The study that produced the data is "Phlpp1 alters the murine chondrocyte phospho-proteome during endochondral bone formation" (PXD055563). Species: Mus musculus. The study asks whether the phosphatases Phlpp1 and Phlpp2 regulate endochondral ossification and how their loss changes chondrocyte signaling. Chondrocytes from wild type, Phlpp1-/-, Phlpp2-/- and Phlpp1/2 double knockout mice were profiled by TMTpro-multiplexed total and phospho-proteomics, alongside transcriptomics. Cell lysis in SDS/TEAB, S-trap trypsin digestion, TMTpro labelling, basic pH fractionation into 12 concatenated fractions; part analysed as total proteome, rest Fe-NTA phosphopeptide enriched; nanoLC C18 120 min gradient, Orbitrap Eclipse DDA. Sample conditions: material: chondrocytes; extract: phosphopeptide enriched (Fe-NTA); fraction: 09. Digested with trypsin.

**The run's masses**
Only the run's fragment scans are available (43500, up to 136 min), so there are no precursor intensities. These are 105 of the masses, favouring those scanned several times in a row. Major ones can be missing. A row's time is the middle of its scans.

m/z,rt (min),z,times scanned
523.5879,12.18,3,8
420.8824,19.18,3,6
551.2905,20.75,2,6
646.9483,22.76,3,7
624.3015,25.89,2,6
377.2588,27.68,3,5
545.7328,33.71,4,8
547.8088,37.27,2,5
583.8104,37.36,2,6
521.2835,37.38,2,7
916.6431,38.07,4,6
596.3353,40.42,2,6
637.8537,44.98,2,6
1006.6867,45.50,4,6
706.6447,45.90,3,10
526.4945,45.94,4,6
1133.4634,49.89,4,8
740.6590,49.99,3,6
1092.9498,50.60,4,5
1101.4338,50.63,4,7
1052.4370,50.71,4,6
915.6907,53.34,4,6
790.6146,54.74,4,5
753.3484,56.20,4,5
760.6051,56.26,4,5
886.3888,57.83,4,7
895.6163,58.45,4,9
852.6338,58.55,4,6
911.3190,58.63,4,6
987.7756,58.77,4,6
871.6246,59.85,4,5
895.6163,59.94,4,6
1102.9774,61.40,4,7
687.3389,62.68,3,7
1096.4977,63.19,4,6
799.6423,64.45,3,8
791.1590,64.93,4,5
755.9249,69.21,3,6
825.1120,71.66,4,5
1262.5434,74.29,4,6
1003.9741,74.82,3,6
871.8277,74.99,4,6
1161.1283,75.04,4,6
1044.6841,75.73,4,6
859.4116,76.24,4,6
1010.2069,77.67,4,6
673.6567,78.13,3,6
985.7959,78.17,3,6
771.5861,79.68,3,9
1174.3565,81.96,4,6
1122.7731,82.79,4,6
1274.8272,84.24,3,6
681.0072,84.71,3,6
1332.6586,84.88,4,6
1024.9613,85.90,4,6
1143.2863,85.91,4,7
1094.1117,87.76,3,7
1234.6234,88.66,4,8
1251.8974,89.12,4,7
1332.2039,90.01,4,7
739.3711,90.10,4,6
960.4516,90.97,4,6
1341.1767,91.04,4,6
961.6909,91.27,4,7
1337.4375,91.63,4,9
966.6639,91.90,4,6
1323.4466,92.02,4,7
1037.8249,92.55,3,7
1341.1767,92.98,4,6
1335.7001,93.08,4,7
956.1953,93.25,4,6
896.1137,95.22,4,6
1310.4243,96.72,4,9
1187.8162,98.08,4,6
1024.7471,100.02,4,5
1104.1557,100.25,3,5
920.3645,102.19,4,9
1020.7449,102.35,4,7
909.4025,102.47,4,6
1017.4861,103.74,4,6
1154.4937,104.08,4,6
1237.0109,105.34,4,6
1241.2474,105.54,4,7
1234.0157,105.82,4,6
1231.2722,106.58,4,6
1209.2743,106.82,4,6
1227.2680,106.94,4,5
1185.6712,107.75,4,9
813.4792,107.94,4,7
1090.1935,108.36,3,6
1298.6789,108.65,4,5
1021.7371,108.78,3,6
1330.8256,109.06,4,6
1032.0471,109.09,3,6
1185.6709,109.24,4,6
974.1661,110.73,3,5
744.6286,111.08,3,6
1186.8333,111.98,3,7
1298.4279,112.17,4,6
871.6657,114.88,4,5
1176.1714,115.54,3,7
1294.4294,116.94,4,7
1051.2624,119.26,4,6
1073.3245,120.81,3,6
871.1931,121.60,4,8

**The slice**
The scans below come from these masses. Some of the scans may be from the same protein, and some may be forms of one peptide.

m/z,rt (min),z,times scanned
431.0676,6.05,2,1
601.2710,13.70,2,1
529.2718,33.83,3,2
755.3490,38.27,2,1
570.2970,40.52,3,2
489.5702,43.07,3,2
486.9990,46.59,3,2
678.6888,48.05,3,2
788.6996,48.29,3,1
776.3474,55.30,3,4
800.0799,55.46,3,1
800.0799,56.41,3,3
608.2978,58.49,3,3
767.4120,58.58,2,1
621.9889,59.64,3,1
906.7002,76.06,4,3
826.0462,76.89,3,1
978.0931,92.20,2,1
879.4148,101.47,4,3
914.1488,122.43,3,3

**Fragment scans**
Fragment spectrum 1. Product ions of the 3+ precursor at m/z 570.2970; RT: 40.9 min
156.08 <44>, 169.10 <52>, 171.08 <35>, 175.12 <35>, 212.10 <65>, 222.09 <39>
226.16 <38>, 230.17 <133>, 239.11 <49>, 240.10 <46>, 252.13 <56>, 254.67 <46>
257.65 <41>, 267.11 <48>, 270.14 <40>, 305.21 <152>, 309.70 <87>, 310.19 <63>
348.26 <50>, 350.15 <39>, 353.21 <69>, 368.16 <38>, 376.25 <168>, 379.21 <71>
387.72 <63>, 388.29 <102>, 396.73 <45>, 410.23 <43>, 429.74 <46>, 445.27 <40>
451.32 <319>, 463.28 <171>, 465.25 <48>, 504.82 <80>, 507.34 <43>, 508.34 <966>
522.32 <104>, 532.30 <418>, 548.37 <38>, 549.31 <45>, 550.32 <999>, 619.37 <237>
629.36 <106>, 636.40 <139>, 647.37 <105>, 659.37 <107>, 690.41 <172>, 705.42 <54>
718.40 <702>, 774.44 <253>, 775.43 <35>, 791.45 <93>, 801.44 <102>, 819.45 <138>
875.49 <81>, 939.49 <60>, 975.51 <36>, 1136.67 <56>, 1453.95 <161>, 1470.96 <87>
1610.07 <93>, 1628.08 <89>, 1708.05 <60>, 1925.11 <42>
Peak assignments: [(451.32, "y1 +K[+304.2071]"), (226.16, "y1++"), (508.34, "y2 +G"), (254.67, "y2++"), (636.40, "y3 +Q"), (376.25, "b1 +[+304.2071]-A"), (463.28, "b2 +S"), (550.32, "b3 +S"), (647.37, "b4 +P"), (718.40, "b5 +A"), (819.45, "b6 +T"), (619.37, "y3-NH3"), (310.19, "y3-NH3++"), (705.42, "y4-H3PO4"), (353.21, "y4-H3PO4++"), (396.73, "y5-H3PO4++"), (445.27, "b2-H2O"), (532.30, "b3-H2O"), (629.36, "b4-H2O"), (801.44, "b6-H2O"), (975.51, "b8-H3PO4"), (348.26, "a1"), (522.32, "a3"), (690.41, "a5"), (791.45, "a6"), (169.10, "internal-PA"), (252.13, "internal-PAT-H2O"), (270.14, "internal-PAT"), (305.21, "cleaved tag")]
Hits:
- [+304.2071]-ASSPATSS[+79.9663]QGK[+304.2071]	95%
- [+304.2071]-ASSPATS[+79.9663]SQGK[+304.2071]	5%
Protein: Ribosome-binding protein 1 (Rrbp1, Q99PL5)

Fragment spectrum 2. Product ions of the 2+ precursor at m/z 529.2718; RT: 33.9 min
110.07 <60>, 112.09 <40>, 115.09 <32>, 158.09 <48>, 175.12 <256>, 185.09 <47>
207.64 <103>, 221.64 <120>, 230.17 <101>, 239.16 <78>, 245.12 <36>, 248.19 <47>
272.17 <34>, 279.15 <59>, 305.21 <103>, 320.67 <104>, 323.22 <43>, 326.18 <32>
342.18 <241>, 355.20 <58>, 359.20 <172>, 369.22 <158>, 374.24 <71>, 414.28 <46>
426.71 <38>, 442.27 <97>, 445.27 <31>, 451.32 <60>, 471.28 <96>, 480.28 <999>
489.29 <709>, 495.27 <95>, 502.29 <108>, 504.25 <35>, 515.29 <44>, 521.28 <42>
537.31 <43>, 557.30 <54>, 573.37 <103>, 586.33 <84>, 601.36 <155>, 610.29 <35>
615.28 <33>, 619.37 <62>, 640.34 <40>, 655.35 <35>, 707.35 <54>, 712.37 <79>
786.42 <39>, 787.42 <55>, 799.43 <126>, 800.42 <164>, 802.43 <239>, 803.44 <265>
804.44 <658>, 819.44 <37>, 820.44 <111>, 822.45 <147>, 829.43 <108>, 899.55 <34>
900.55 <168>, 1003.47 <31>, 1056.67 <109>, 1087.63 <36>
Peak assignments: [(175.12, "y1 +R"), (359.20, "y3 +PS"), (515.29, "y5 +GV"), (586.33, "y6 +A"), (158.09, "y1-NH3"), (245.12, "y2-NH3"), (342.18, "y3-NH3"), (445.27, "b2-H3PO4"), (502.29, "b3-H3PO4"), (601.36, "b4-H3PO4"), (480.28, "prec-H3PO4++"), (112.09, "imm(R-NH3)"), (305.21, "cleaved tag")]
Hits:
- [+304.2071]-S[+79.9663]AGVPSR	99%
Protein: Polypyrimidine tract-binding protein 1 (Ptbp1, P17225)

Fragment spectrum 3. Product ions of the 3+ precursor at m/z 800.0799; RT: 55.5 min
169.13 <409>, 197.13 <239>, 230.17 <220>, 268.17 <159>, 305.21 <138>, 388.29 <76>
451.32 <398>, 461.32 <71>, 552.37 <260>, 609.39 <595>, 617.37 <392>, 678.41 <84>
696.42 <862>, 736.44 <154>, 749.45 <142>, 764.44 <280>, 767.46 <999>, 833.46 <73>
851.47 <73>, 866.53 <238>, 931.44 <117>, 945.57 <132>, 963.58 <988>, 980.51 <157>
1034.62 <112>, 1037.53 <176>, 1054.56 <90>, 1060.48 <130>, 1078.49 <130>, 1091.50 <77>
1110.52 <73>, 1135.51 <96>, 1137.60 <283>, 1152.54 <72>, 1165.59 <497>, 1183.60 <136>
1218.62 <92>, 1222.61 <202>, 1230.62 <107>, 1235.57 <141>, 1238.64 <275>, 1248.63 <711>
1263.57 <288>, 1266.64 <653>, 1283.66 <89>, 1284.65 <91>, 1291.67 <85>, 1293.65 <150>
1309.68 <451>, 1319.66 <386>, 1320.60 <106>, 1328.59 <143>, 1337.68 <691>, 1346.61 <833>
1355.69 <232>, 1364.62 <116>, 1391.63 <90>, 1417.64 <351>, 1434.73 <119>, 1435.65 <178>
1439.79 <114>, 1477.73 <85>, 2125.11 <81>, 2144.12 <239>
Peak assignments: [(451.32, "y1 +K[+304.2071]"), (552.37, "y2 +T"), (609.39, "y3 +G"), (696.42, "y4 +S"), (767.46, "y5 +A"), (866.53, "y6 +V"), (963.58, "y7 +P"), (1034.62, "y8 +A"), (461.32, "b1 +[+304.2071]-R"), (1078.49, "b6"), (1135.51, "b7 +G"), (1263.57, "b8 +Q"), (1364.62, "b9 +T"), (1435.65, "b10 +A"), (678.41, "y4-H2O"), (749.45, "y5-H2O"), (945.57, "y7-H2O"), (617.37, "b3-H3PO4"), (764.44, "b4-H3PO4"), (851.47, "b5-H3PO4"), (931.44, "b5-H2O"), (980.51, "b6-H3PO4"), (1060.48, "b6-H2O"), (1037.53, "b7-H3PO4"), (1165.59, "b8-H3PO4"), (1266.64, "b9-H3PO4"), (1346.61, "b9-H2O"), (1337.68, "b10-H3PO4"), (1417.64, "b10-H2O"), (1434.73, "b11-H3PO4"), (1235.57, "a8"), (169.13, "internal-PV-CO"), (197.13, "internal-PV"), (268.17, "internal-APV"), (305.21, "cleaved tag")]
Hits:
- [+304.2071]-RSS[+79.9663]FSEGQTAPVASGTK[+304.2071]	60%
- [+304.2071]-RS[+79.9663]SFSEGQTAPVASGTK[+304.2071]	40%
Protein: Run domain Beclin-1-interacting and cysteine-rich domain-containing protein (Rubcn, Q80U62)

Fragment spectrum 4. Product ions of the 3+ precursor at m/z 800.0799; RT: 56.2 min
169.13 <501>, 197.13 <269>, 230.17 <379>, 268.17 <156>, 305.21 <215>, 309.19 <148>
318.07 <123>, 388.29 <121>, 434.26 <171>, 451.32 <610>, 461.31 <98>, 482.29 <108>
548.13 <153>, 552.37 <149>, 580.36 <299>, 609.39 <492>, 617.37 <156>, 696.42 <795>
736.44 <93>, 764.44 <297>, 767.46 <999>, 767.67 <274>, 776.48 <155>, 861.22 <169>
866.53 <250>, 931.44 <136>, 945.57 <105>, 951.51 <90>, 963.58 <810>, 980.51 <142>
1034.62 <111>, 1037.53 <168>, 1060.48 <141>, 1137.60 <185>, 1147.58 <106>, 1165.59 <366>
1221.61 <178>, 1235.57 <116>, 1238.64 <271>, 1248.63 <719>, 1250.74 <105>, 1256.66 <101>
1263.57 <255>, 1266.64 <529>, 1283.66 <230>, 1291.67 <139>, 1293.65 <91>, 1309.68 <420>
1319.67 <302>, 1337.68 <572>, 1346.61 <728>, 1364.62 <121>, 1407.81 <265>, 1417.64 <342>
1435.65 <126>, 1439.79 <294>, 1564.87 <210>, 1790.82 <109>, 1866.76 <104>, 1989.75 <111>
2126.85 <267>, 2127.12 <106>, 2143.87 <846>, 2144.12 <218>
Peak assignments: [(451.32, "y1 +K[+304.2071]"), (552.37, "y2 +T"), (609.39, "y3 +G"), (696.42, "y4 +S"), (767.46, "y5 +A"), (866.53, "y6 +V"), (963.58, "y7 +P"), (482.29, "y7++"), (1034.62, "y8 +A"), (461.31, "b1 +[+304.2071]-R"), (1263.57, "b8"), (1364.62, "b9 +T"), (1435.65, "b10 +A"), (945.57, "y7-H2O"), (617.37, "b3-H3PO4"), (309.19, "b3-H3PO4++"), (764.44, "b4-H3PO4"), (931.44, "b5-H2O"), (980.51, "b6-H3PO4"), (1060.48, "b6-H2O"), (1037.53, "b7-H3PO4"), (1165.59, "b8-H3PO4"), (1266.64, "b9-H3PO4"), (1346.61, "b9-H2O"), (1337.68, "b10-H3PO4"), (1417.64, "b10-H2O"), (1235.57, "a8"), (169.13, "internal-PV-CO"), (197.13, "internal-PV"), (268.17, "internal-APV"), (305.21, "cleaved tag")]
Hits:
- [+304.2071]-RSS[+79.9663]FSEGQTAPVASGTK[+304.2071]	60%
- [+304.2071]-RS[+79.9663]SFSEGQTAPVASGTK[+304.2071]	40%
Protein: Run domain Beclin-1-interacting and cysteine-rich domain-containing protein (Rubcn, Q80U62)

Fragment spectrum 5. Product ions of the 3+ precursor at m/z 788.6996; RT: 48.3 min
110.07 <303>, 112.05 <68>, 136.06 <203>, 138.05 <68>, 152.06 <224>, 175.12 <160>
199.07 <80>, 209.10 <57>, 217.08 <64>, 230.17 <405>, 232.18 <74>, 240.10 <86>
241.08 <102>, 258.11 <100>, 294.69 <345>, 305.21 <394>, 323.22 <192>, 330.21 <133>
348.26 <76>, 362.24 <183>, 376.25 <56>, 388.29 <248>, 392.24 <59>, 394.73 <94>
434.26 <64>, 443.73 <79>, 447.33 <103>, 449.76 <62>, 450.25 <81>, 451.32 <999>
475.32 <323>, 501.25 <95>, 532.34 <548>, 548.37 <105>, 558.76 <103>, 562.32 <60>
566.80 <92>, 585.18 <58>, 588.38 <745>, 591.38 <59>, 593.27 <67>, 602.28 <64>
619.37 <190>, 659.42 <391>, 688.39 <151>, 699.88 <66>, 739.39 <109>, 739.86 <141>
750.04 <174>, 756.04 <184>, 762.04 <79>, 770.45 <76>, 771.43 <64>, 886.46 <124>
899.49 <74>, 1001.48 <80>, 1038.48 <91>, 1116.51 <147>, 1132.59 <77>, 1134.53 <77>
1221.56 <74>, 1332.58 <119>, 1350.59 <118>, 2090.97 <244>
Peak assignments: [(451.32, "y1 +K[+304.2071]"), (588.38, "y2 +H"), (294.69, "y2++"), (659.42, "y3 +A"), (330.21, "y3++"), (394.73, "y4++ +E"), (1132.59, "y7 +SEQ"), (566.80, "y7++"), (362.24, "b1 +[+304.2071]-G"), (475.32, "b2 +L"), (532.34, "b3 +G"), (619.37, "b4 +S"), (770.45, "y4-H2O"), (771.43, "y4-NH3"), (899.49, "y5-NH3"), (449.76, "y5-H2O++"), (450.25, "y5-NH3++"), (688.39, "b5-H3PO4"), (1134.53, "b9-H3PO4"), (1221.56, "b10-H3PO4"), (1350.59, "b11-H3PO4"), (447.33, "a2"), (591.38, "a4"), (756.04, "prec-H3PO4+++"), (199.07, "internal-TD-H2O"), (209.10, "internal-AH"), (217.08, "internal-TD"), (240.10, "internal-EQ-H2O"), (258.11, "internal-EQ"), (110.07, "imm(H)"), (305.21, "cleaved tag")]
Hits:
- [+304.2071]-GLGSS[+79.9663]TDDDSEQEAHK[+304.2071]	80%
- [+304.2071]-GLGSST[+79.9663]DDDSEQEAHK[+304.2071]	20%
Protein: Rho GTPase-activating protein 23 (Arhgap23, Q69ZH9)

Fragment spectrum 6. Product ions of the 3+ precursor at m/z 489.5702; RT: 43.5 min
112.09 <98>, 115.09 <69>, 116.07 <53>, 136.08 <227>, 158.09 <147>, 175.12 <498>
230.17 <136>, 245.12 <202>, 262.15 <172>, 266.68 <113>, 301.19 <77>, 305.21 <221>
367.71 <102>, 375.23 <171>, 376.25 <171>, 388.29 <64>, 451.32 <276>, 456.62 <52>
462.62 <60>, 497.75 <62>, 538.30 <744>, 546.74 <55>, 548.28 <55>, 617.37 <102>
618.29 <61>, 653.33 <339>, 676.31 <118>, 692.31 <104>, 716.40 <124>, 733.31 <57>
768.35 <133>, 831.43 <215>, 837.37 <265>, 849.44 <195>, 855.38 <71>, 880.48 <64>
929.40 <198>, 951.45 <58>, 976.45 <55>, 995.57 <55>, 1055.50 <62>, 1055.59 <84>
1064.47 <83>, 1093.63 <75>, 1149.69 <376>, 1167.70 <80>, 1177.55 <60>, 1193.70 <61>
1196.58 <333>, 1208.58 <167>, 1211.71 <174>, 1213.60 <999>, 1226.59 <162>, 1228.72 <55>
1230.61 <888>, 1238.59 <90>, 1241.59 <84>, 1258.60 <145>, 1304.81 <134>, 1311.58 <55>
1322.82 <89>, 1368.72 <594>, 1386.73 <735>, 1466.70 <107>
Peak assignments: [(175.12, "y1 +R"), (262.15, "y2 +S"), (375.23, "y3 +L"), (538.30, "y4 +Y"), (653.33, "y5 +D"), (768.35, "y6 +D"), (376.25, "b1 +[+304.2071]-A"), (266.68, "b2++ +R"), (929.40, "b5 +S[+79.9663]DD"), (546.74, "b6++ +Y"), (158.09, "y1-NH3"), (245.12, "y2-NH3"), (837.37, "y7-H3PO4"), (301.19, "b3-H3PO4++"), (716.40, "b4-H3PO4"), (831.43, "b5-H3PO4"), (497.75, "b6-H3PO4++"), (1466.70, "prec"), (112.09, "imm(R-NH3)"), (136.08, "imm(Y)"), (305.21, "cleaved tag")]
Hits:
- [+304.2071]-ARS[+79.9663]DDYLSR	99%
Protein: Rho GTPase-activating protein 23 (Arhgap23, Q69ZH9)

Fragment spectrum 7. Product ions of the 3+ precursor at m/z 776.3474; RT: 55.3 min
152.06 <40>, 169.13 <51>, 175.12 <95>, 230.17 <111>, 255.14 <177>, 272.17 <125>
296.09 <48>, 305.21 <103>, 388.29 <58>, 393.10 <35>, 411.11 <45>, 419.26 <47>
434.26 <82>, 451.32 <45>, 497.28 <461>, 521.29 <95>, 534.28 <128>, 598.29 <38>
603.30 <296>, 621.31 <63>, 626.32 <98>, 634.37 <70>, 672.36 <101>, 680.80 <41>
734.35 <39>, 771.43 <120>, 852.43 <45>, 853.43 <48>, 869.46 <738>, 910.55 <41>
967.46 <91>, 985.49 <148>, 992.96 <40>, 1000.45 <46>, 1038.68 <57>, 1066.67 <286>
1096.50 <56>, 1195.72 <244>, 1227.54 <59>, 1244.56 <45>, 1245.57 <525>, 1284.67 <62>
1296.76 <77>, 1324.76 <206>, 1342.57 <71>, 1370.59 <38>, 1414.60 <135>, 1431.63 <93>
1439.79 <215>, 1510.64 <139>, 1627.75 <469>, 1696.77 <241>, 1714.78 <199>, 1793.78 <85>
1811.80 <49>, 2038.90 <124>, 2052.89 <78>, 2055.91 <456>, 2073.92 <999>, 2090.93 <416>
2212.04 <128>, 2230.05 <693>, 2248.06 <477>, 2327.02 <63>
Peak assignments: [(175.12, "y1 +R"), (272.17, "y2 +P"), (497.28, "y4 +PQ"), (626.32, "y5 +E"), (869.46, "y7 +SR"), (1244.56, "y10 +MED"), (419.26, "b1 +[+304.2071]-N"), (534.28, "b2 +D"), (255.14, "y2-NH3"), (852.43, "y7-NH3"), (967.46, "y8-NH3"), (1096.50, "y9-NH3"), (1227.54, "y10-NH3"), (1342.57, "y11-NH3"), (603.30, "b3-H3PO4"), (985.49, "b7-H3PO4"), (1245.57, "b9-H3PO4"), (2327.02, "prec"), (305.21, "cleaved tag"), (853.43, "y7-NH3 isotope")]
Hits:
- [+304.2071]-NDS[+79.9663]PVADMEDSREPQPR	99%
Protein: Death-inducer obliterator 1 (Dido1, Q8C9B9)

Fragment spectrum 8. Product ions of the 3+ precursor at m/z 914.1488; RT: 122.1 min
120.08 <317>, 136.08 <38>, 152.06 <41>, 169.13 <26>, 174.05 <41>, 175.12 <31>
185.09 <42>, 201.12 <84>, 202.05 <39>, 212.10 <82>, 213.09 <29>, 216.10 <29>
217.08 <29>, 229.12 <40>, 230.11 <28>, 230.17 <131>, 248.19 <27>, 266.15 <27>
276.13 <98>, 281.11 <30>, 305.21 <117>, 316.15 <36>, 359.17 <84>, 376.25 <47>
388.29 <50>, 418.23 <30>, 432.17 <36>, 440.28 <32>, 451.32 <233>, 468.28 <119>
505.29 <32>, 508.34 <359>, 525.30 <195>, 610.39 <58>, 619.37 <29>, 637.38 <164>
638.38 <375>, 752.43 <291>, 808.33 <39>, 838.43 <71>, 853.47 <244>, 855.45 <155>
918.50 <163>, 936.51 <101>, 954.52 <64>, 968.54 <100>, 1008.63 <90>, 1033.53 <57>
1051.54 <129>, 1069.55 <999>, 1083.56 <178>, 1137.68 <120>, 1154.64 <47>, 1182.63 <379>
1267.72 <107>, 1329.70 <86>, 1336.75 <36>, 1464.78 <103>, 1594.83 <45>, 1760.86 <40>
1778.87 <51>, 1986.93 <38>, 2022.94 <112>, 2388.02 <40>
Peak assignments: [(451.32, "y1 +K[+304.2071]"), (508.34, "y2 +G"), (637.38, "y3 +E"), (855.45, "y4 +W[+31.9898]"), (968.54, "y5 +L"), (1083.56, "y6 +D"), (468.28, "b1 +[+304.2071]-Y"), (525.30, "b2 +G"), (638.38, "b3 +I"), (752.43, "b4 +N"), (853.47, "b5 +T"), (954.52, "b6 +T"), (1069.55, "b7 +D"), (1182.63, "b8 +I"), (1329.70, "b9 +F"), (619.37, "y3-H2O"), (838.43, "y4-NH3"), (936.51, "b6-H2O"), (1051.54, "b7-H2O"), (440.28, "a1"), (610.39, "a3"), (1154.64, "a8"), (201.12, "internal-TV"), (212.10, "internal-QT-H2O"), (216.10, "internal-NT"), (217.08, "internal-TD"), (229.12, "internal-DI"), (230.11, "internal-QT"), (276.13, "internal-FQ"), (316.15, "internal-TVD"), (432.17, "internal-NTTD"), (120.08, "imm(F)"), (136.08, "imm(Y)"), (305.21, "cleaved tag")]
Hits:
- [+304.2071]-YGINTTDIFQTVDLW[+31.9898]EGK[+304.2071]	90%
Protein: Transgelin-2 (Tagln2, Q9WVA4)

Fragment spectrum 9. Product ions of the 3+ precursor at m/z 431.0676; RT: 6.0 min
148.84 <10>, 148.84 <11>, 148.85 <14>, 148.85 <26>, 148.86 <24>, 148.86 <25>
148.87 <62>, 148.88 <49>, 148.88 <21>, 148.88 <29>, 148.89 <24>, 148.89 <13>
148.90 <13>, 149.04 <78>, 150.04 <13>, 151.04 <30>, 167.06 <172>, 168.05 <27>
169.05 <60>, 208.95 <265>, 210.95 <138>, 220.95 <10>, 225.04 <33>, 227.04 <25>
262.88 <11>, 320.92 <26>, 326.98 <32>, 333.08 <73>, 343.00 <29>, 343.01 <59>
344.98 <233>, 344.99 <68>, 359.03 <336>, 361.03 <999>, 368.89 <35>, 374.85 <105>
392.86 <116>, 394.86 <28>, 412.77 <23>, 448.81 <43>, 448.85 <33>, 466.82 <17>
Peak assignments: no assignments
Hits: no confident match

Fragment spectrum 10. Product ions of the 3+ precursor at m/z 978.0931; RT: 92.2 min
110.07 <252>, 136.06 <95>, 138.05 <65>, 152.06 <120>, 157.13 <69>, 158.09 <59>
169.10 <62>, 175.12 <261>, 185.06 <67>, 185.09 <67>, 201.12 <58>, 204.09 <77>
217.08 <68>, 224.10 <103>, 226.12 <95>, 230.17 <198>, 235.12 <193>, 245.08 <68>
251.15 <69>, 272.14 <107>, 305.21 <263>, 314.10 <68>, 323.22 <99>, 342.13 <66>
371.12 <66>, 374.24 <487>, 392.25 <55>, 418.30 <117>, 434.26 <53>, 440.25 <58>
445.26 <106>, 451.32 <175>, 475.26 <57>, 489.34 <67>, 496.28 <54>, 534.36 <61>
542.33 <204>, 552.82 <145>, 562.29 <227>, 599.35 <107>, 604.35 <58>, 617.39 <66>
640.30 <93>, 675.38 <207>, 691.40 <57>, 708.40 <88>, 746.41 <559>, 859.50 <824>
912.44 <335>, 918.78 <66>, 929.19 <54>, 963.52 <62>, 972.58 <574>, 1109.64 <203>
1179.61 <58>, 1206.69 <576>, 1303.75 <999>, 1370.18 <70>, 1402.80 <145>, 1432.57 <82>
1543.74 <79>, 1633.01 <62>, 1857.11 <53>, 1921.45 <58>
Peak assignments: [(175.12, "y1 +R"), (475.26, "y4 +SVN"), (562.29, "y5 +S"), (675.38, "y6 +L"), (746.41, "y7 +A"), (859.50, "y8 +I"), (972.58, "y9 +L"), (1109.64, "y10 +H"), (1206.69, "y11 +P"), (1303.75, "y12 +P"), (640.30, "b3 +[+304.2071]-S[+79.9663]PA"), (158.09, "y1-NH3"), (272.14, "y2-NH3"), (542.33, "b3-H3PO4"), (599.35, "b4-H3PO4"), (169.10, "internal-PA"), (201.12, "internal-LS"), (217.08, "internal-ED-CO"), (226.12, "internal-PAG"), (235.12, "internal-PH"), (245.08, "internal-ED"), (251.15, "internal-HL"), (342.13, "internal-DEP"), (445.26, "internal-PPHL"), (110.07, "imm(H)"), (305.21, "cleaved tag")]
Hits:
- [+304.2071]-S[+79.9663]PAGS[+79.9663]EDC[+57.0215]DDEPPHLIALSSVNR as its M+2 isotope	99%
Protein: Serine/threonine-protein kinase RIO2 (Riok2, Q9CQS5)

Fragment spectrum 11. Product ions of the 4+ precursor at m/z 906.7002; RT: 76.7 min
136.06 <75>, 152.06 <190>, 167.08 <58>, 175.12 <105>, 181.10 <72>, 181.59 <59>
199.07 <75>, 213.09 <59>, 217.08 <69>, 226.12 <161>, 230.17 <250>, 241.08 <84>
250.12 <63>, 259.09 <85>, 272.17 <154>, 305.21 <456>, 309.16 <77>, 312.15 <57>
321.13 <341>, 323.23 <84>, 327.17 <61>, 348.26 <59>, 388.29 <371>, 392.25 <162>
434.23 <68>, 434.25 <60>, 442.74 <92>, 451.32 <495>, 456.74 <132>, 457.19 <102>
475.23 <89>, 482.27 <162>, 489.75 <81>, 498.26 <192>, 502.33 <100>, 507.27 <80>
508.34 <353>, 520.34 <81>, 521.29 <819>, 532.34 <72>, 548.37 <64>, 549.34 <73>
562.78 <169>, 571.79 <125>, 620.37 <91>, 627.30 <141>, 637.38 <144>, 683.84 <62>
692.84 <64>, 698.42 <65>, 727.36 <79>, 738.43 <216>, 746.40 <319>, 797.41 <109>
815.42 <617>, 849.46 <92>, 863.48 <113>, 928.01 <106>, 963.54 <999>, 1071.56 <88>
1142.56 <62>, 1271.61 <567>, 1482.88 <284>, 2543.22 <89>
Peak assignments: [(451.32, "y1 +K[+304.2071]"), (508.34, "y2 +G"), (637.38, "y3 +E"), (738.43, "y4 +T"), (963.54, "y6 +PQ"), (482.27, "y6++"), (698.42, "y7++ +K[+304.2071]"), (1482.88, "y8 +S"), (863.48, "y10++ +NE"), (928.01, "y11++ +E"), (1071.56, "y14++ +SEA"), (392.25, "b1 +[+304.2071]-S"), (521.29, "b2 +E"), (746.40, "b4 +PQ"), (849.46, "y5-NH3"), (815.42, "b5-H3PO4"), (1142.56, "b8-H3PO4"), (1271.61, "b9-H3PO4"), (199.07, "internal-SE-H2O"), (217.08, "internal-SE"), (226.12, "internal-PQ"), (241.08, "internal-EE-H2O"), (259.09, "internal-EE"), (309.16, "internal-PQT-H2O"), (327.17, "internal-PQT"), (457.19, "internal-PTEE"), (502.33, "internal-SK[+304.2071]-H2O"), (520.34, "internal-SK[+304.2071]"), (305.21, "cleaved tag")]
Hits:
- [+304.2071]-SEPQS[+79.9663]PTEELSEAENESK[+304.2071]PQTEGK[+304.2071]	99%
Protein: Sorting nexin-19 (Snx19, Q6P4T1)

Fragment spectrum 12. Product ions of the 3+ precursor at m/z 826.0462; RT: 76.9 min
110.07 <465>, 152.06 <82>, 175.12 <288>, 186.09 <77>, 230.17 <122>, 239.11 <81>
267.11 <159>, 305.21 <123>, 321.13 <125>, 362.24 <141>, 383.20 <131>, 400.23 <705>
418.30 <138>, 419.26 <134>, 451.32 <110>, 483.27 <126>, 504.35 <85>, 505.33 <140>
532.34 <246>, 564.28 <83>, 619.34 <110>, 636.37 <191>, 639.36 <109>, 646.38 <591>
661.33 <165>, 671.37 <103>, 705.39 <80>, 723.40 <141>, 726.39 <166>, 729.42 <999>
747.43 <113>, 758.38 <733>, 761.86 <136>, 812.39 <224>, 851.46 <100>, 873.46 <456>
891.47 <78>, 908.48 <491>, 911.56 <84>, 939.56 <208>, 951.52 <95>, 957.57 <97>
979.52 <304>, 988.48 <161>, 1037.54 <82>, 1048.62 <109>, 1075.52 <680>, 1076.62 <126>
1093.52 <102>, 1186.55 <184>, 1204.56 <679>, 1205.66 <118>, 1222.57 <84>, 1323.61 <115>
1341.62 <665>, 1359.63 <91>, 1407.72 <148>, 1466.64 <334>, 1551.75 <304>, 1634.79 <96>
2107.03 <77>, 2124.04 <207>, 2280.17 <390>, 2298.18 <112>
Peak assignments: [(175.12, "y1 +R"), (400.23, "y3 +PQ"), (362.24, "b1 +[+304.2071]-G"), (419.26, "b2 +G"), (532.34, "b3 +L"), (646.38, "b4 +N"), (1037.54, "b7 +T[+79.9663]PL"), (383.20, "y3-NH3"), (483.27, "y4-H3PO4"), (639.36, "y6-H3PO4"), (726.39, "y7-H3PO4"), (873.46, "y8-H3PO4"), (988.48, "y9-H3PO4"), (1075.52, "y10-H3PO4"), (1204.56, "y11-H3PO4"), (1341.62, "y12-H3PO4"), (1551.75, "y14-H3PO4"), (729.42, "b5-H3PO4"), (939.56, "b7-H3PO4"), (1076.62, "b8-H3PO4"), (1205.66, "b9-H3PO4"), (1407.72, "b11-H3PO4"), (504.35, "a3"), (239.11, "internal-HE-CO"), (267.11, "internal-HE"), (564.28, "internal-PLHES"), (110.07, "imm(H)"), (305.21, "cleaved tag")]
Hits:
- [+304.2071]-GGLNT[+79.9663]PLHESDFSGVT[+79.9663]PQR	98%
Protein: Cell division cycle 5-like protein (Cdc5l, Q6A068)

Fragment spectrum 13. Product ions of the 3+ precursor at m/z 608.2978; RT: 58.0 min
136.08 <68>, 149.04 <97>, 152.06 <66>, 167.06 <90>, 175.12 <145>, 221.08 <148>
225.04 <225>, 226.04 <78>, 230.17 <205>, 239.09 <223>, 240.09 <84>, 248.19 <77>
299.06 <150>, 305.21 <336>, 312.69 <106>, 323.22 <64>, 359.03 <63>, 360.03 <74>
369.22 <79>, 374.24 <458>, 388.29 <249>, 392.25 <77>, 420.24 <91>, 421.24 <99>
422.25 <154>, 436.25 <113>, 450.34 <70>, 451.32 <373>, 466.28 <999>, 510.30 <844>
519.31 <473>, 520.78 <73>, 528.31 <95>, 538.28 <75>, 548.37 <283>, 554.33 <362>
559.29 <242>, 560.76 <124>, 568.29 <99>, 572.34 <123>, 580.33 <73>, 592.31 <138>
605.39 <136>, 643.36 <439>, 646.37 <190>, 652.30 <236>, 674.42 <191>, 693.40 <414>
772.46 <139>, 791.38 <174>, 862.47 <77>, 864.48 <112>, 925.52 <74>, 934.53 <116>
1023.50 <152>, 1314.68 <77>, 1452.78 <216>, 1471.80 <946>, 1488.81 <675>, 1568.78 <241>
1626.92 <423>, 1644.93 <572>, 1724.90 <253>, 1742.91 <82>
Peak assignments: [(451.32, "y1 +K[+304.2071]"), (548.37, "y2 +P"), (605.39, "y3 +G"), (312.69, "b2++ +[+304.2071]-YR"), (791.38, "b3 +S[+79.9663]"), (674.42, "y4-H3PO4"), (934.53, "y6-H3PO4"), (693.40, "b3-H3PO4"), (560.76, "b6-H3PO4++"), (136.08, "imm(Y)"), (305.21, "cleaved tag")]
Hits:
- [+304.2071]-YRS[+79.9663]PYS[+79.9663]GPK[+304.2071]	90%
Protein: RNA-binding protein 39 (Rbm39, Q8VH51)

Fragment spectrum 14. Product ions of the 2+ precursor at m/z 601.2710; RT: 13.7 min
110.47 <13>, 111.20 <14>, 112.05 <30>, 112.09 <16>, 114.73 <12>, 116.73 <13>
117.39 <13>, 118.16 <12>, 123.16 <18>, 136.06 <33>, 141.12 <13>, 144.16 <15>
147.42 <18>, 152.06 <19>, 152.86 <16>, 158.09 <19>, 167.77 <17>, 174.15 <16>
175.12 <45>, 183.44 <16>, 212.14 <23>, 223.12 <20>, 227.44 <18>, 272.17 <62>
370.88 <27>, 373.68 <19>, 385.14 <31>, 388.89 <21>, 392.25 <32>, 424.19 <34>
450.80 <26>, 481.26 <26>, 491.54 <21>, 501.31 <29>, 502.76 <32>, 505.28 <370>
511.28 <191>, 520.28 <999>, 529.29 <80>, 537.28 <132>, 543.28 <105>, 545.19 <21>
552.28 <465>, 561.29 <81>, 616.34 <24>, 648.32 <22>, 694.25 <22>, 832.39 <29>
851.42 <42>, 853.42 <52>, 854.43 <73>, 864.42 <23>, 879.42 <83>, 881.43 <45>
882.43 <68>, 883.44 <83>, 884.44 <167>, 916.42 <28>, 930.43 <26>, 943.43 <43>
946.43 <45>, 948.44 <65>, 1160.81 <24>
Peak assignments: [(175.12, "y1 +R"), (272.17, "y2 +P"), (392.25, "b1 +[+304.2071]-S"), (616.34, "b3 +HS"), (158.09, "y1-NH3"), (832.39, "b5-H3PO4"), (501.31, "a2"), (552.28, "prec-H3PO4++"), (112.09, "imm(R-NH3)")]
Hits:
- [+304.2071]-SHSS[+79.9663]M[+15.9949]PR	90%
- [+304.2071]-SHS[+79.9663]SM[+15.9949]PR	5%
Protein: Death-associated protein kinase 3 (Dapk3, O54784)

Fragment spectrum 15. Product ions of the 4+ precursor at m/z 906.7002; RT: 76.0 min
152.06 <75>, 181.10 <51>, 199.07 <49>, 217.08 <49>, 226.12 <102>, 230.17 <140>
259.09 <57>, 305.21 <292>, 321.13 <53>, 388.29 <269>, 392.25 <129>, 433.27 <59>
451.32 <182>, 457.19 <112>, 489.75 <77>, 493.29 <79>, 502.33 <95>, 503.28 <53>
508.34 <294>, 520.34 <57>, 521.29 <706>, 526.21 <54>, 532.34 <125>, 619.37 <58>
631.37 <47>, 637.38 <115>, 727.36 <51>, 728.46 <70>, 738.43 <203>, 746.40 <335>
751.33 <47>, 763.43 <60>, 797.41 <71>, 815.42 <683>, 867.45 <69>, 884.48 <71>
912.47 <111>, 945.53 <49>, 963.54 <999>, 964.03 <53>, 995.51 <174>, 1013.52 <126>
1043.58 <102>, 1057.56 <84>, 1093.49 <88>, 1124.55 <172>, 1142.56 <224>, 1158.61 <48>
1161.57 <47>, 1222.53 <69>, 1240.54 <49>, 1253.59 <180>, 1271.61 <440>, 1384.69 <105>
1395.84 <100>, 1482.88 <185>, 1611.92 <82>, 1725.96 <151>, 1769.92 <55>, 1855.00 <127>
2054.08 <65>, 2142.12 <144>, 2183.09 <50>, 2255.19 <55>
Same precursor as scan 11. The peaks in common include that scan's b2, b4, y1, y2, y3, y4, y6 and y8.
Peak assignments: [(451.32, "y1 +K[+304.2071]"), (508.34, "y2 +G"), (637.38, "y3 +E"), (738.43, "y4 +T"), (963.54, "y6 +PQ"), (1395.84, "y7 +K[+304.2071]"), (1482.88, "y8 +S"), (1611.92, "y9 +E"), (1725.96, "y10 +N"), (1855.00, "y11 +E"), (2142.12, "y14 +SEA"), (2255.19, "y15 +L"), (392.25, "b1 +[+304.2071]-S"), (521.29, "b2 +E"), (746.40, "b4 +PQ"), (1240.54, "b8"), (619.37, "y3-H2O"), (945.53, "y6-H2O"), (503.28, "b2-H2O"), (815.42, "b5-H3PO4"), (912.47, "b6-H3PO4"), (1013.52, "b7-H3PO4"), (1093.49, "b7-H2O"), (1142.56, "b8-H3PO4"), (1222.53, "b8-H2O"), (1271.61, "b9-H3PO4"), (1384.69, "b10-H3PO4"), (493.29, "a2"), (199.07, "internal-SE-H2O"), (217.08, "internal-SE"), (226.12, "internal-PQ"), (259.09, "internal-EE"), (457.19, "internal-PTEE"), (502.33, "internal-SK[+304.2071]-H2O"), (520.34, "internal-SK[+304.2071]"), (763.43, "internal-NESK[+304.2071]"), (305.21, "cleaved tag")]
Hits:
- [+304.2071]-SEPQS[+79.9663]PTEELSEAENESK[+304.2071]PQTEGK[+304.2071]	99%
Protein: Sorting nexin-19 (Snx19, Q6P4T1)

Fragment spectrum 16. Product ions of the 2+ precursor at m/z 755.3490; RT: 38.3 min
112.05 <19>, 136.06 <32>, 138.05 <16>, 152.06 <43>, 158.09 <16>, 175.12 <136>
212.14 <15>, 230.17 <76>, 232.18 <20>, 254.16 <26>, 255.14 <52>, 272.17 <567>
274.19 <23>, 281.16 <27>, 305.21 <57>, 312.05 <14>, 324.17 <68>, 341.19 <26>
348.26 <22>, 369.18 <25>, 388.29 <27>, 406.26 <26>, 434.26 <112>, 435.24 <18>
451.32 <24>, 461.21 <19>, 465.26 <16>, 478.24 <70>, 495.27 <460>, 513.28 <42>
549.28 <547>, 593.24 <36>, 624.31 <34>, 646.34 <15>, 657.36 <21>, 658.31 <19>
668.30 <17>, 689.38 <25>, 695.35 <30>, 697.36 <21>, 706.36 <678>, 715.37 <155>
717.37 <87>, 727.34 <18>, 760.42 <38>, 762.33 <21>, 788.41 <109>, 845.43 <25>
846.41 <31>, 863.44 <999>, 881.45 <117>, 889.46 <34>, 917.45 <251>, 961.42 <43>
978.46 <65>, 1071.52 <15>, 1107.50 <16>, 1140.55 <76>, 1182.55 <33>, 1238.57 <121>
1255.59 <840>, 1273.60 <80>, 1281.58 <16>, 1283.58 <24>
Peak assignments: [(175.12, "y1 +R"), (272.17, "y2 +P"), (593.24, "y5 +PGS[+79.9663]"), (961.42, "y9"), (434.26, "b1 +[+304.2071]-E"), (549.28, "b2 +D"), (646.34, "b3 +P"), (717.37, "b4 +A"), (788.41, "b5 +A"), (917.45, "b6 +E"), (1071.52, "b8 +PG"), (158.09, "y1-NH3"), (254.16, "y2-H2O"), (255.14, "y2-NH3"), (341.19, "y3-H3PO4"), (495.27, "y5-H3PO4"), (624.31, "y6-H3PO4"), (695.35, "y7-H3PO4"), (863.44, "y9-H3PO4"), (978.46, "y10-H3PO4"), (1140.55, "b9-H3PO4"), (406.26, "a1"), (689.38, "a4"), (760.42, "a5"), (889.46, "a6"), (706.36, "prec-H3PO4++"), (369.18, "internal-PAAE"), (305.21, "cleaved tag")]
Hits:
- [+304.2071]-EDPAAEPGS[+79.9663]PR	99%
Protein: ubiquitinyl hydrolase 1 (Usp35, M0QWN7)

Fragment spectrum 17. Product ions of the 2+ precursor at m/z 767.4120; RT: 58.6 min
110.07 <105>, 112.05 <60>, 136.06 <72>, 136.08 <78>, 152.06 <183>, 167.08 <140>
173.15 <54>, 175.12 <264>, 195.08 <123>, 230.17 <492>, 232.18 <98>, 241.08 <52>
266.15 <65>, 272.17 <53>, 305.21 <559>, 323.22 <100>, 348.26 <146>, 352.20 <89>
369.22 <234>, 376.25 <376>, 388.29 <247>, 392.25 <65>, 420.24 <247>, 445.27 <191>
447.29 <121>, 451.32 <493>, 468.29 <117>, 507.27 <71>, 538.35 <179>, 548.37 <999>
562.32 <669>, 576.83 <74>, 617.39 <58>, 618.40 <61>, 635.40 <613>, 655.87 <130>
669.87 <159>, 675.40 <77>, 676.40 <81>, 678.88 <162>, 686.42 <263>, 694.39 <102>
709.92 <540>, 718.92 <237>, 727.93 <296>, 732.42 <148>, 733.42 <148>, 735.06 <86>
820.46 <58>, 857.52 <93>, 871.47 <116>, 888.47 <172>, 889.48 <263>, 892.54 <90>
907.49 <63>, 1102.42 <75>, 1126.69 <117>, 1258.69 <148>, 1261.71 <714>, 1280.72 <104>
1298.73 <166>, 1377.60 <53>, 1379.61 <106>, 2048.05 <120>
Peak assignments: [(451.32, "y1 +K[+304.2071]"), (548.37, "y2 +P"), (635.40, "y3 +S"), (376.25, "b1 +[+304.2071]-A"), (447.29, "b2 +A"), (562.32, "b3 +D"), (675.40, "b4 +L"), (732.42, "b5 +G"), (617.39, "y3-H2O"), (888.47, "b7-H3PO4"), (348.26, "a1"), (305.21, "cleaved tag")]
Hits:
- [+304.2071]-AADLGS[+79.9663]SPK[+304.2071]	75%
- [+304.2071]-AADLGSS[+79.9663]PK[+304.2071]	20%
Protein: Microcephalin (Mcph1, Q7TT79)

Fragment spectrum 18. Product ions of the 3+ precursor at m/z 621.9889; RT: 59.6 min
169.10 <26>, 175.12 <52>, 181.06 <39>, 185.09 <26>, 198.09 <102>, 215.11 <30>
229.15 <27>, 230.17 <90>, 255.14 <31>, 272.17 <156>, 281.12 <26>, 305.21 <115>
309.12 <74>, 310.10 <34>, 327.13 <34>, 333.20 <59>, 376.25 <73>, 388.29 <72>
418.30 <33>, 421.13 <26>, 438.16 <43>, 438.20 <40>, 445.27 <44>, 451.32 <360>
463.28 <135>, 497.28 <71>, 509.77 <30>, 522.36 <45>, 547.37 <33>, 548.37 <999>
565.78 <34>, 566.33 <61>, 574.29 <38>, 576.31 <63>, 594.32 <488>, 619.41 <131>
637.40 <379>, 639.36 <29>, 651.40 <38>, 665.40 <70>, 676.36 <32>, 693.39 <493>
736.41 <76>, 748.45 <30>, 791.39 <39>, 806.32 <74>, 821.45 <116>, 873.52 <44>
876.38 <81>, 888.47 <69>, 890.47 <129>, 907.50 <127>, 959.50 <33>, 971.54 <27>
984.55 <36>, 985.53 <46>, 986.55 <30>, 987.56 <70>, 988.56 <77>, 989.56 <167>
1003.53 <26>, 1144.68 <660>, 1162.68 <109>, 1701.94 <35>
Peak assignments: [(451.32, "y1 +K[+304.2071]"), (548.37, "y2 +P"), (619.41, "y3 +A"), (748.45, "y4 +E"), (376.25, "b1 +[+304.2071]-A"), (463.28, "b2 +S"), (594.32, "b3 +M"), (693.39, "b4 +V"), (821.45, "b5 +Q"), (445.27, "b2-H2O"), (576.31, "b3-H2O"), (890.47, "b6-H3PO4"), (566.33, "a3"), (665.40, "a4"), (169.10, "internal-AP"), (305.21, "cleaved tag")]
Hits:
- [+304.2071]-ASMVQS[+79.9663]QEAPK[+304.2071]	99%
Protein: Ribosome-binding protein 1 (Rrbp1, Q99PL5)

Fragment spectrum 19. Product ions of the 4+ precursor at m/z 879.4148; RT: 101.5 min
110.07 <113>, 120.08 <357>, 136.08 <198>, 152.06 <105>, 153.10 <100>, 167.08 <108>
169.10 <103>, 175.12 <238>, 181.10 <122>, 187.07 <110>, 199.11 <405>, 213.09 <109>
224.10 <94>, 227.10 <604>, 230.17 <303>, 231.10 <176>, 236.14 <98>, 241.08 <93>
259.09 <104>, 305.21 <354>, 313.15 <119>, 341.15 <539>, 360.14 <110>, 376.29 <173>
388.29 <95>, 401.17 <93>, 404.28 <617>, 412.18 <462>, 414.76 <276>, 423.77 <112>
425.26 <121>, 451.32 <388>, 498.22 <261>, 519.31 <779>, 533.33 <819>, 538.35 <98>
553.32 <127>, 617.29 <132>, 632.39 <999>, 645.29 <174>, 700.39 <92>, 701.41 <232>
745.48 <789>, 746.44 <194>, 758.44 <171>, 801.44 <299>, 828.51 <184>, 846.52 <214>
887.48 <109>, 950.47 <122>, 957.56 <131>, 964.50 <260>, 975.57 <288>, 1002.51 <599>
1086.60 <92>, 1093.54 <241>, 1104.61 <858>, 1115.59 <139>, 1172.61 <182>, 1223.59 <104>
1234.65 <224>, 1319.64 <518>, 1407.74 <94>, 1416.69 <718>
Peak assignments: [(175.12, "y1 +R"), (425.26, "y3 +HL"), (553.32, "y4 +Q"), (700.39, "y5 +F"), (801.44, "y6 +T"), (964.50, "y7 +Y"), (1093.54, "y8 +E"), (1319.64, "y10 +PE"), (1416.69, "y11 +P"), (404.28, "b1 +[+304.2071]-V"), (533.33, "b2 +E"), (701.41, "b4 +PA"), (758.44, "b5 +G"), (887.48, "b6 +E"), (1002.51, "b7 +D"), (1115.59, "b8 +L"), (1172.61, "b9 +G"), (376.29, "a1"), (401.17, "internal-PTSD"), (498.22, "internal-PPTSD"), (645.29, "internal-PPTSDF"), (110.07, "imm(H)"), (120.08, "imm(F)"), (136.08, "imm(Y)"), (305.21, "cleaved tag")]
Hits:
- [+304.2071]-VEPAGEDLGTT[+79.9663]PPTSDFPPEEYTFQHLR	50%
- [+304.2071]-VEPAGEDLGTTPPTS[+79.9663]DFPPEEYTFQHLR	25%
- [+304.2071]-VEPAGEDLGTTPPT[+79.9663]SDFPPEEYTFQHLR	10%
- [+304.2071]-VEPAGEDLGT[+79.9663]TPPTSDFPPEEYTFQHLR	5%
Protein: Nuclear factor of activated T-cells, cytoplasmic 1 (Nfatc1, O88942)

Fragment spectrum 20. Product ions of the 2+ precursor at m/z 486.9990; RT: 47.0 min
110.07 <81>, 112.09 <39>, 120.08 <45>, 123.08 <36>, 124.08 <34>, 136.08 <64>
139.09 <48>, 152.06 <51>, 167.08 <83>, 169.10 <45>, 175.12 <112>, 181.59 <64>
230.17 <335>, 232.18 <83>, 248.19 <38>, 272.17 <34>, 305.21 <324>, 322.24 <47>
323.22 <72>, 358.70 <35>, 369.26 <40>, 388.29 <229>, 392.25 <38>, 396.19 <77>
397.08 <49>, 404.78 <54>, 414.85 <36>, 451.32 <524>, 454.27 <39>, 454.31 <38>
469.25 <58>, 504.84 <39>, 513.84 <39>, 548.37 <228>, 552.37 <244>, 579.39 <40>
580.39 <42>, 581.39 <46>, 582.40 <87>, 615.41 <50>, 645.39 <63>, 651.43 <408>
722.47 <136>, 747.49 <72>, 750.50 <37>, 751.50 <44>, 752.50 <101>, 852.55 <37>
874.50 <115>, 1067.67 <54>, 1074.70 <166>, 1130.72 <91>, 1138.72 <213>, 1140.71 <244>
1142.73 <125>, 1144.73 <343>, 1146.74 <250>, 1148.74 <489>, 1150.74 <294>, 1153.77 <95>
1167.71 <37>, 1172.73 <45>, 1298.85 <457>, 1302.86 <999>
Peak assignments: no assignments
Hits: no reliable match

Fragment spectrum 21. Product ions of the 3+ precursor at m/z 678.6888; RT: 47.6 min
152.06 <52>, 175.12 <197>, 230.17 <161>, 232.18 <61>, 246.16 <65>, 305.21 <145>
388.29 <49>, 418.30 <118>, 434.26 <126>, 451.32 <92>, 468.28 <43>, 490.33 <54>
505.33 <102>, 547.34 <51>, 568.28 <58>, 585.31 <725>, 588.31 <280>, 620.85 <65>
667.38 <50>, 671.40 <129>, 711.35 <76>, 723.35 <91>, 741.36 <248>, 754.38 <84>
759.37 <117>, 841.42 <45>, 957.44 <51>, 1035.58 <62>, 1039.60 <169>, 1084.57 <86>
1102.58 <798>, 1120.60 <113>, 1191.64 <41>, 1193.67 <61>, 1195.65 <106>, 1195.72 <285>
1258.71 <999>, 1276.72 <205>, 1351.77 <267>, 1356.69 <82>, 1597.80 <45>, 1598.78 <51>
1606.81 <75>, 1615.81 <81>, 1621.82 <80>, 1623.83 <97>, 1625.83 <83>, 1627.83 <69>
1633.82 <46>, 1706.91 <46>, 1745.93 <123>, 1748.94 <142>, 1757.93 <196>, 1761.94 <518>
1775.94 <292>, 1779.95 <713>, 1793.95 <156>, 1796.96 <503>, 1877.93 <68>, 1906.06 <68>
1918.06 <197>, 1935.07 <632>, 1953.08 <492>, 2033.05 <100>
Peak assignments: [(175.12, "y1 +R"), (246.16, "y2 +A"), (585.31, "y5 +PNQ"), (434.26, "b1 +[+304.2071]-E"), (547.34, "b2 +L"), (490.33, "b3++ +K[+304.2071]"), (1195.72, "b5 +TD"), (568.28, "y5-NH3"), (741.36, "y7-H3PO4"), (957.44, "y9-H3PO4"), (1351.77, "b7-H3PO4"), (305.21, "cleaved tag")]
Hits:
- [+304.2071]-ELK[+304.2071]TDSS[+79.9663]PNQAR	80%
- [+304.2071]-ELK[+304.2071]TDS[+79.9663]SPNQAR	20%
Protein: Polypyrimidine tract-binding protein 1 (Ptbp1, P17225)

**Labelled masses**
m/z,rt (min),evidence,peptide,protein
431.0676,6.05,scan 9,unknown,-
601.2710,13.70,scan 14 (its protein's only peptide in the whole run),[+304.2071]-SHSS[+79.9663]M[+15.9949]PR (site uncertain),Dapk3 (rests on one peptide)
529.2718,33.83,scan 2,[+304.2071]-S[+79.9663]AGVPSR,Ptbp1
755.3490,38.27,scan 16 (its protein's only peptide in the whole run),[+304.2071]-EDPAAEPGS[+79.9663]PR,Usp35 (rests on one peptide)
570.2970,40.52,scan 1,[+304.2071]-ASSPATSS[+79.9663]QGK[+304.2071] (site uncertain),Rrbp1
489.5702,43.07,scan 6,[+304.2071]-ARS[+79.9663]DDYLSR,Arhgap23
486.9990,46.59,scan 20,unknown,-
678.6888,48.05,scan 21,[+304.2071]-ELK[+304.2071]TDSS[+79.9663]PNQAR (site uncertain),Ptbp1
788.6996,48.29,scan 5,[+304.2071]-GLGSS[+79.9663]TDDDSEQEAHK[+304.2071] (site uncertain),Arhgap23
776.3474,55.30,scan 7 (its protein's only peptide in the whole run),[+304.2071]-NDS[+79.9663]PVADMEDSREPQPR,Dido1 (rests on one peptide)
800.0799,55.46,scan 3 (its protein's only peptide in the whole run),[+304.2071]-RSS[+79.9663]FSEGQTAPVASGTK[+304.2071] (site uncertain),Rubcn (rests on one peptide)
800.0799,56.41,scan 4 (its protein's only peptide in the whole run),[+304.2071]-RSS[+79.9663]FSEGQTAPVASGTK[+304.2071] (site uncertain),Rubcn (rests on one peptide)
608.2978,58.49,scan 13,[+304.2071]-YRS[+79.9663]PYS[+79.9663]GPK[+304.2071],Rbm39
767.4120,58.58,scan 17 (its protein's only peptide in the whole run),[+304.2071]-AADLGS[+79.9663]SPK[+304.2071] (site uncertain),Mcph1 (rests on one peptide)
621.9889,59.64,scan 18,[+304.2071]-ASMVQS[+79.9663]QEAPK[+304.2071],Rrbp1
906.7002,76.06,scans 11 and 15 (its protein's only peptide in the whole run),[+304.2071]-SEPQS[+79.9663]PTEELSEAENESK[+304.2071]PQTEGK[+304.2071],Snx19 (rests on one peptide)
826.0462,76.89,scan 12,[+304.2071]-GGLNT[+79.9663]PLHESDFSGVT[+79.9663]PQR,Cdc5l
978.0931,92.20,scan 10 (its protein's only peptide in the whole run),[+304.2071]-S[+79.9663]PAGS[+79.9663]EDC[+57.0215]DDEPPHLIALSSVNR as its M+2 isotope,Riok2 (rests on one peptide)
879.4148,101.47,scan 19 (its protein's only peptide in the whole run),[+304.2071]-VEPAGEDLGTT[+79.9663]PPTSDFPPEEYTFQHLR (site uncertain),Nfatc1 (rests on one peptide)
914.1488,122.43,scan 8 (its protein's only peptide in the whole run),[+304.2071]-YGINTTDIFQTVDLW[+31.9898]EGK[+304.2071],Tagln2 (rests on one peptide)

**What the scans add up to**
- Scans 1 and 18: 2 peptides of Ribosome-binding protein 1 (Rrbp1, Q99PL5). These scans cover residues 189-199 and 813-823 of its 1605 residues.
- Scans 2 and 21: 2 peptides of Polypyrimidine tract-binding protein 1 (Ptbp1, P17225). These scans cover residues 52-58 and 134-145 of its 555 residues.
- Scans 5 and 6: 2 peptides of Rho GTPase-activating protein 23 (Arhgap23, Q69ZH9). These scans cover residues 349-357 and 1180-1195 of its 1483 residues.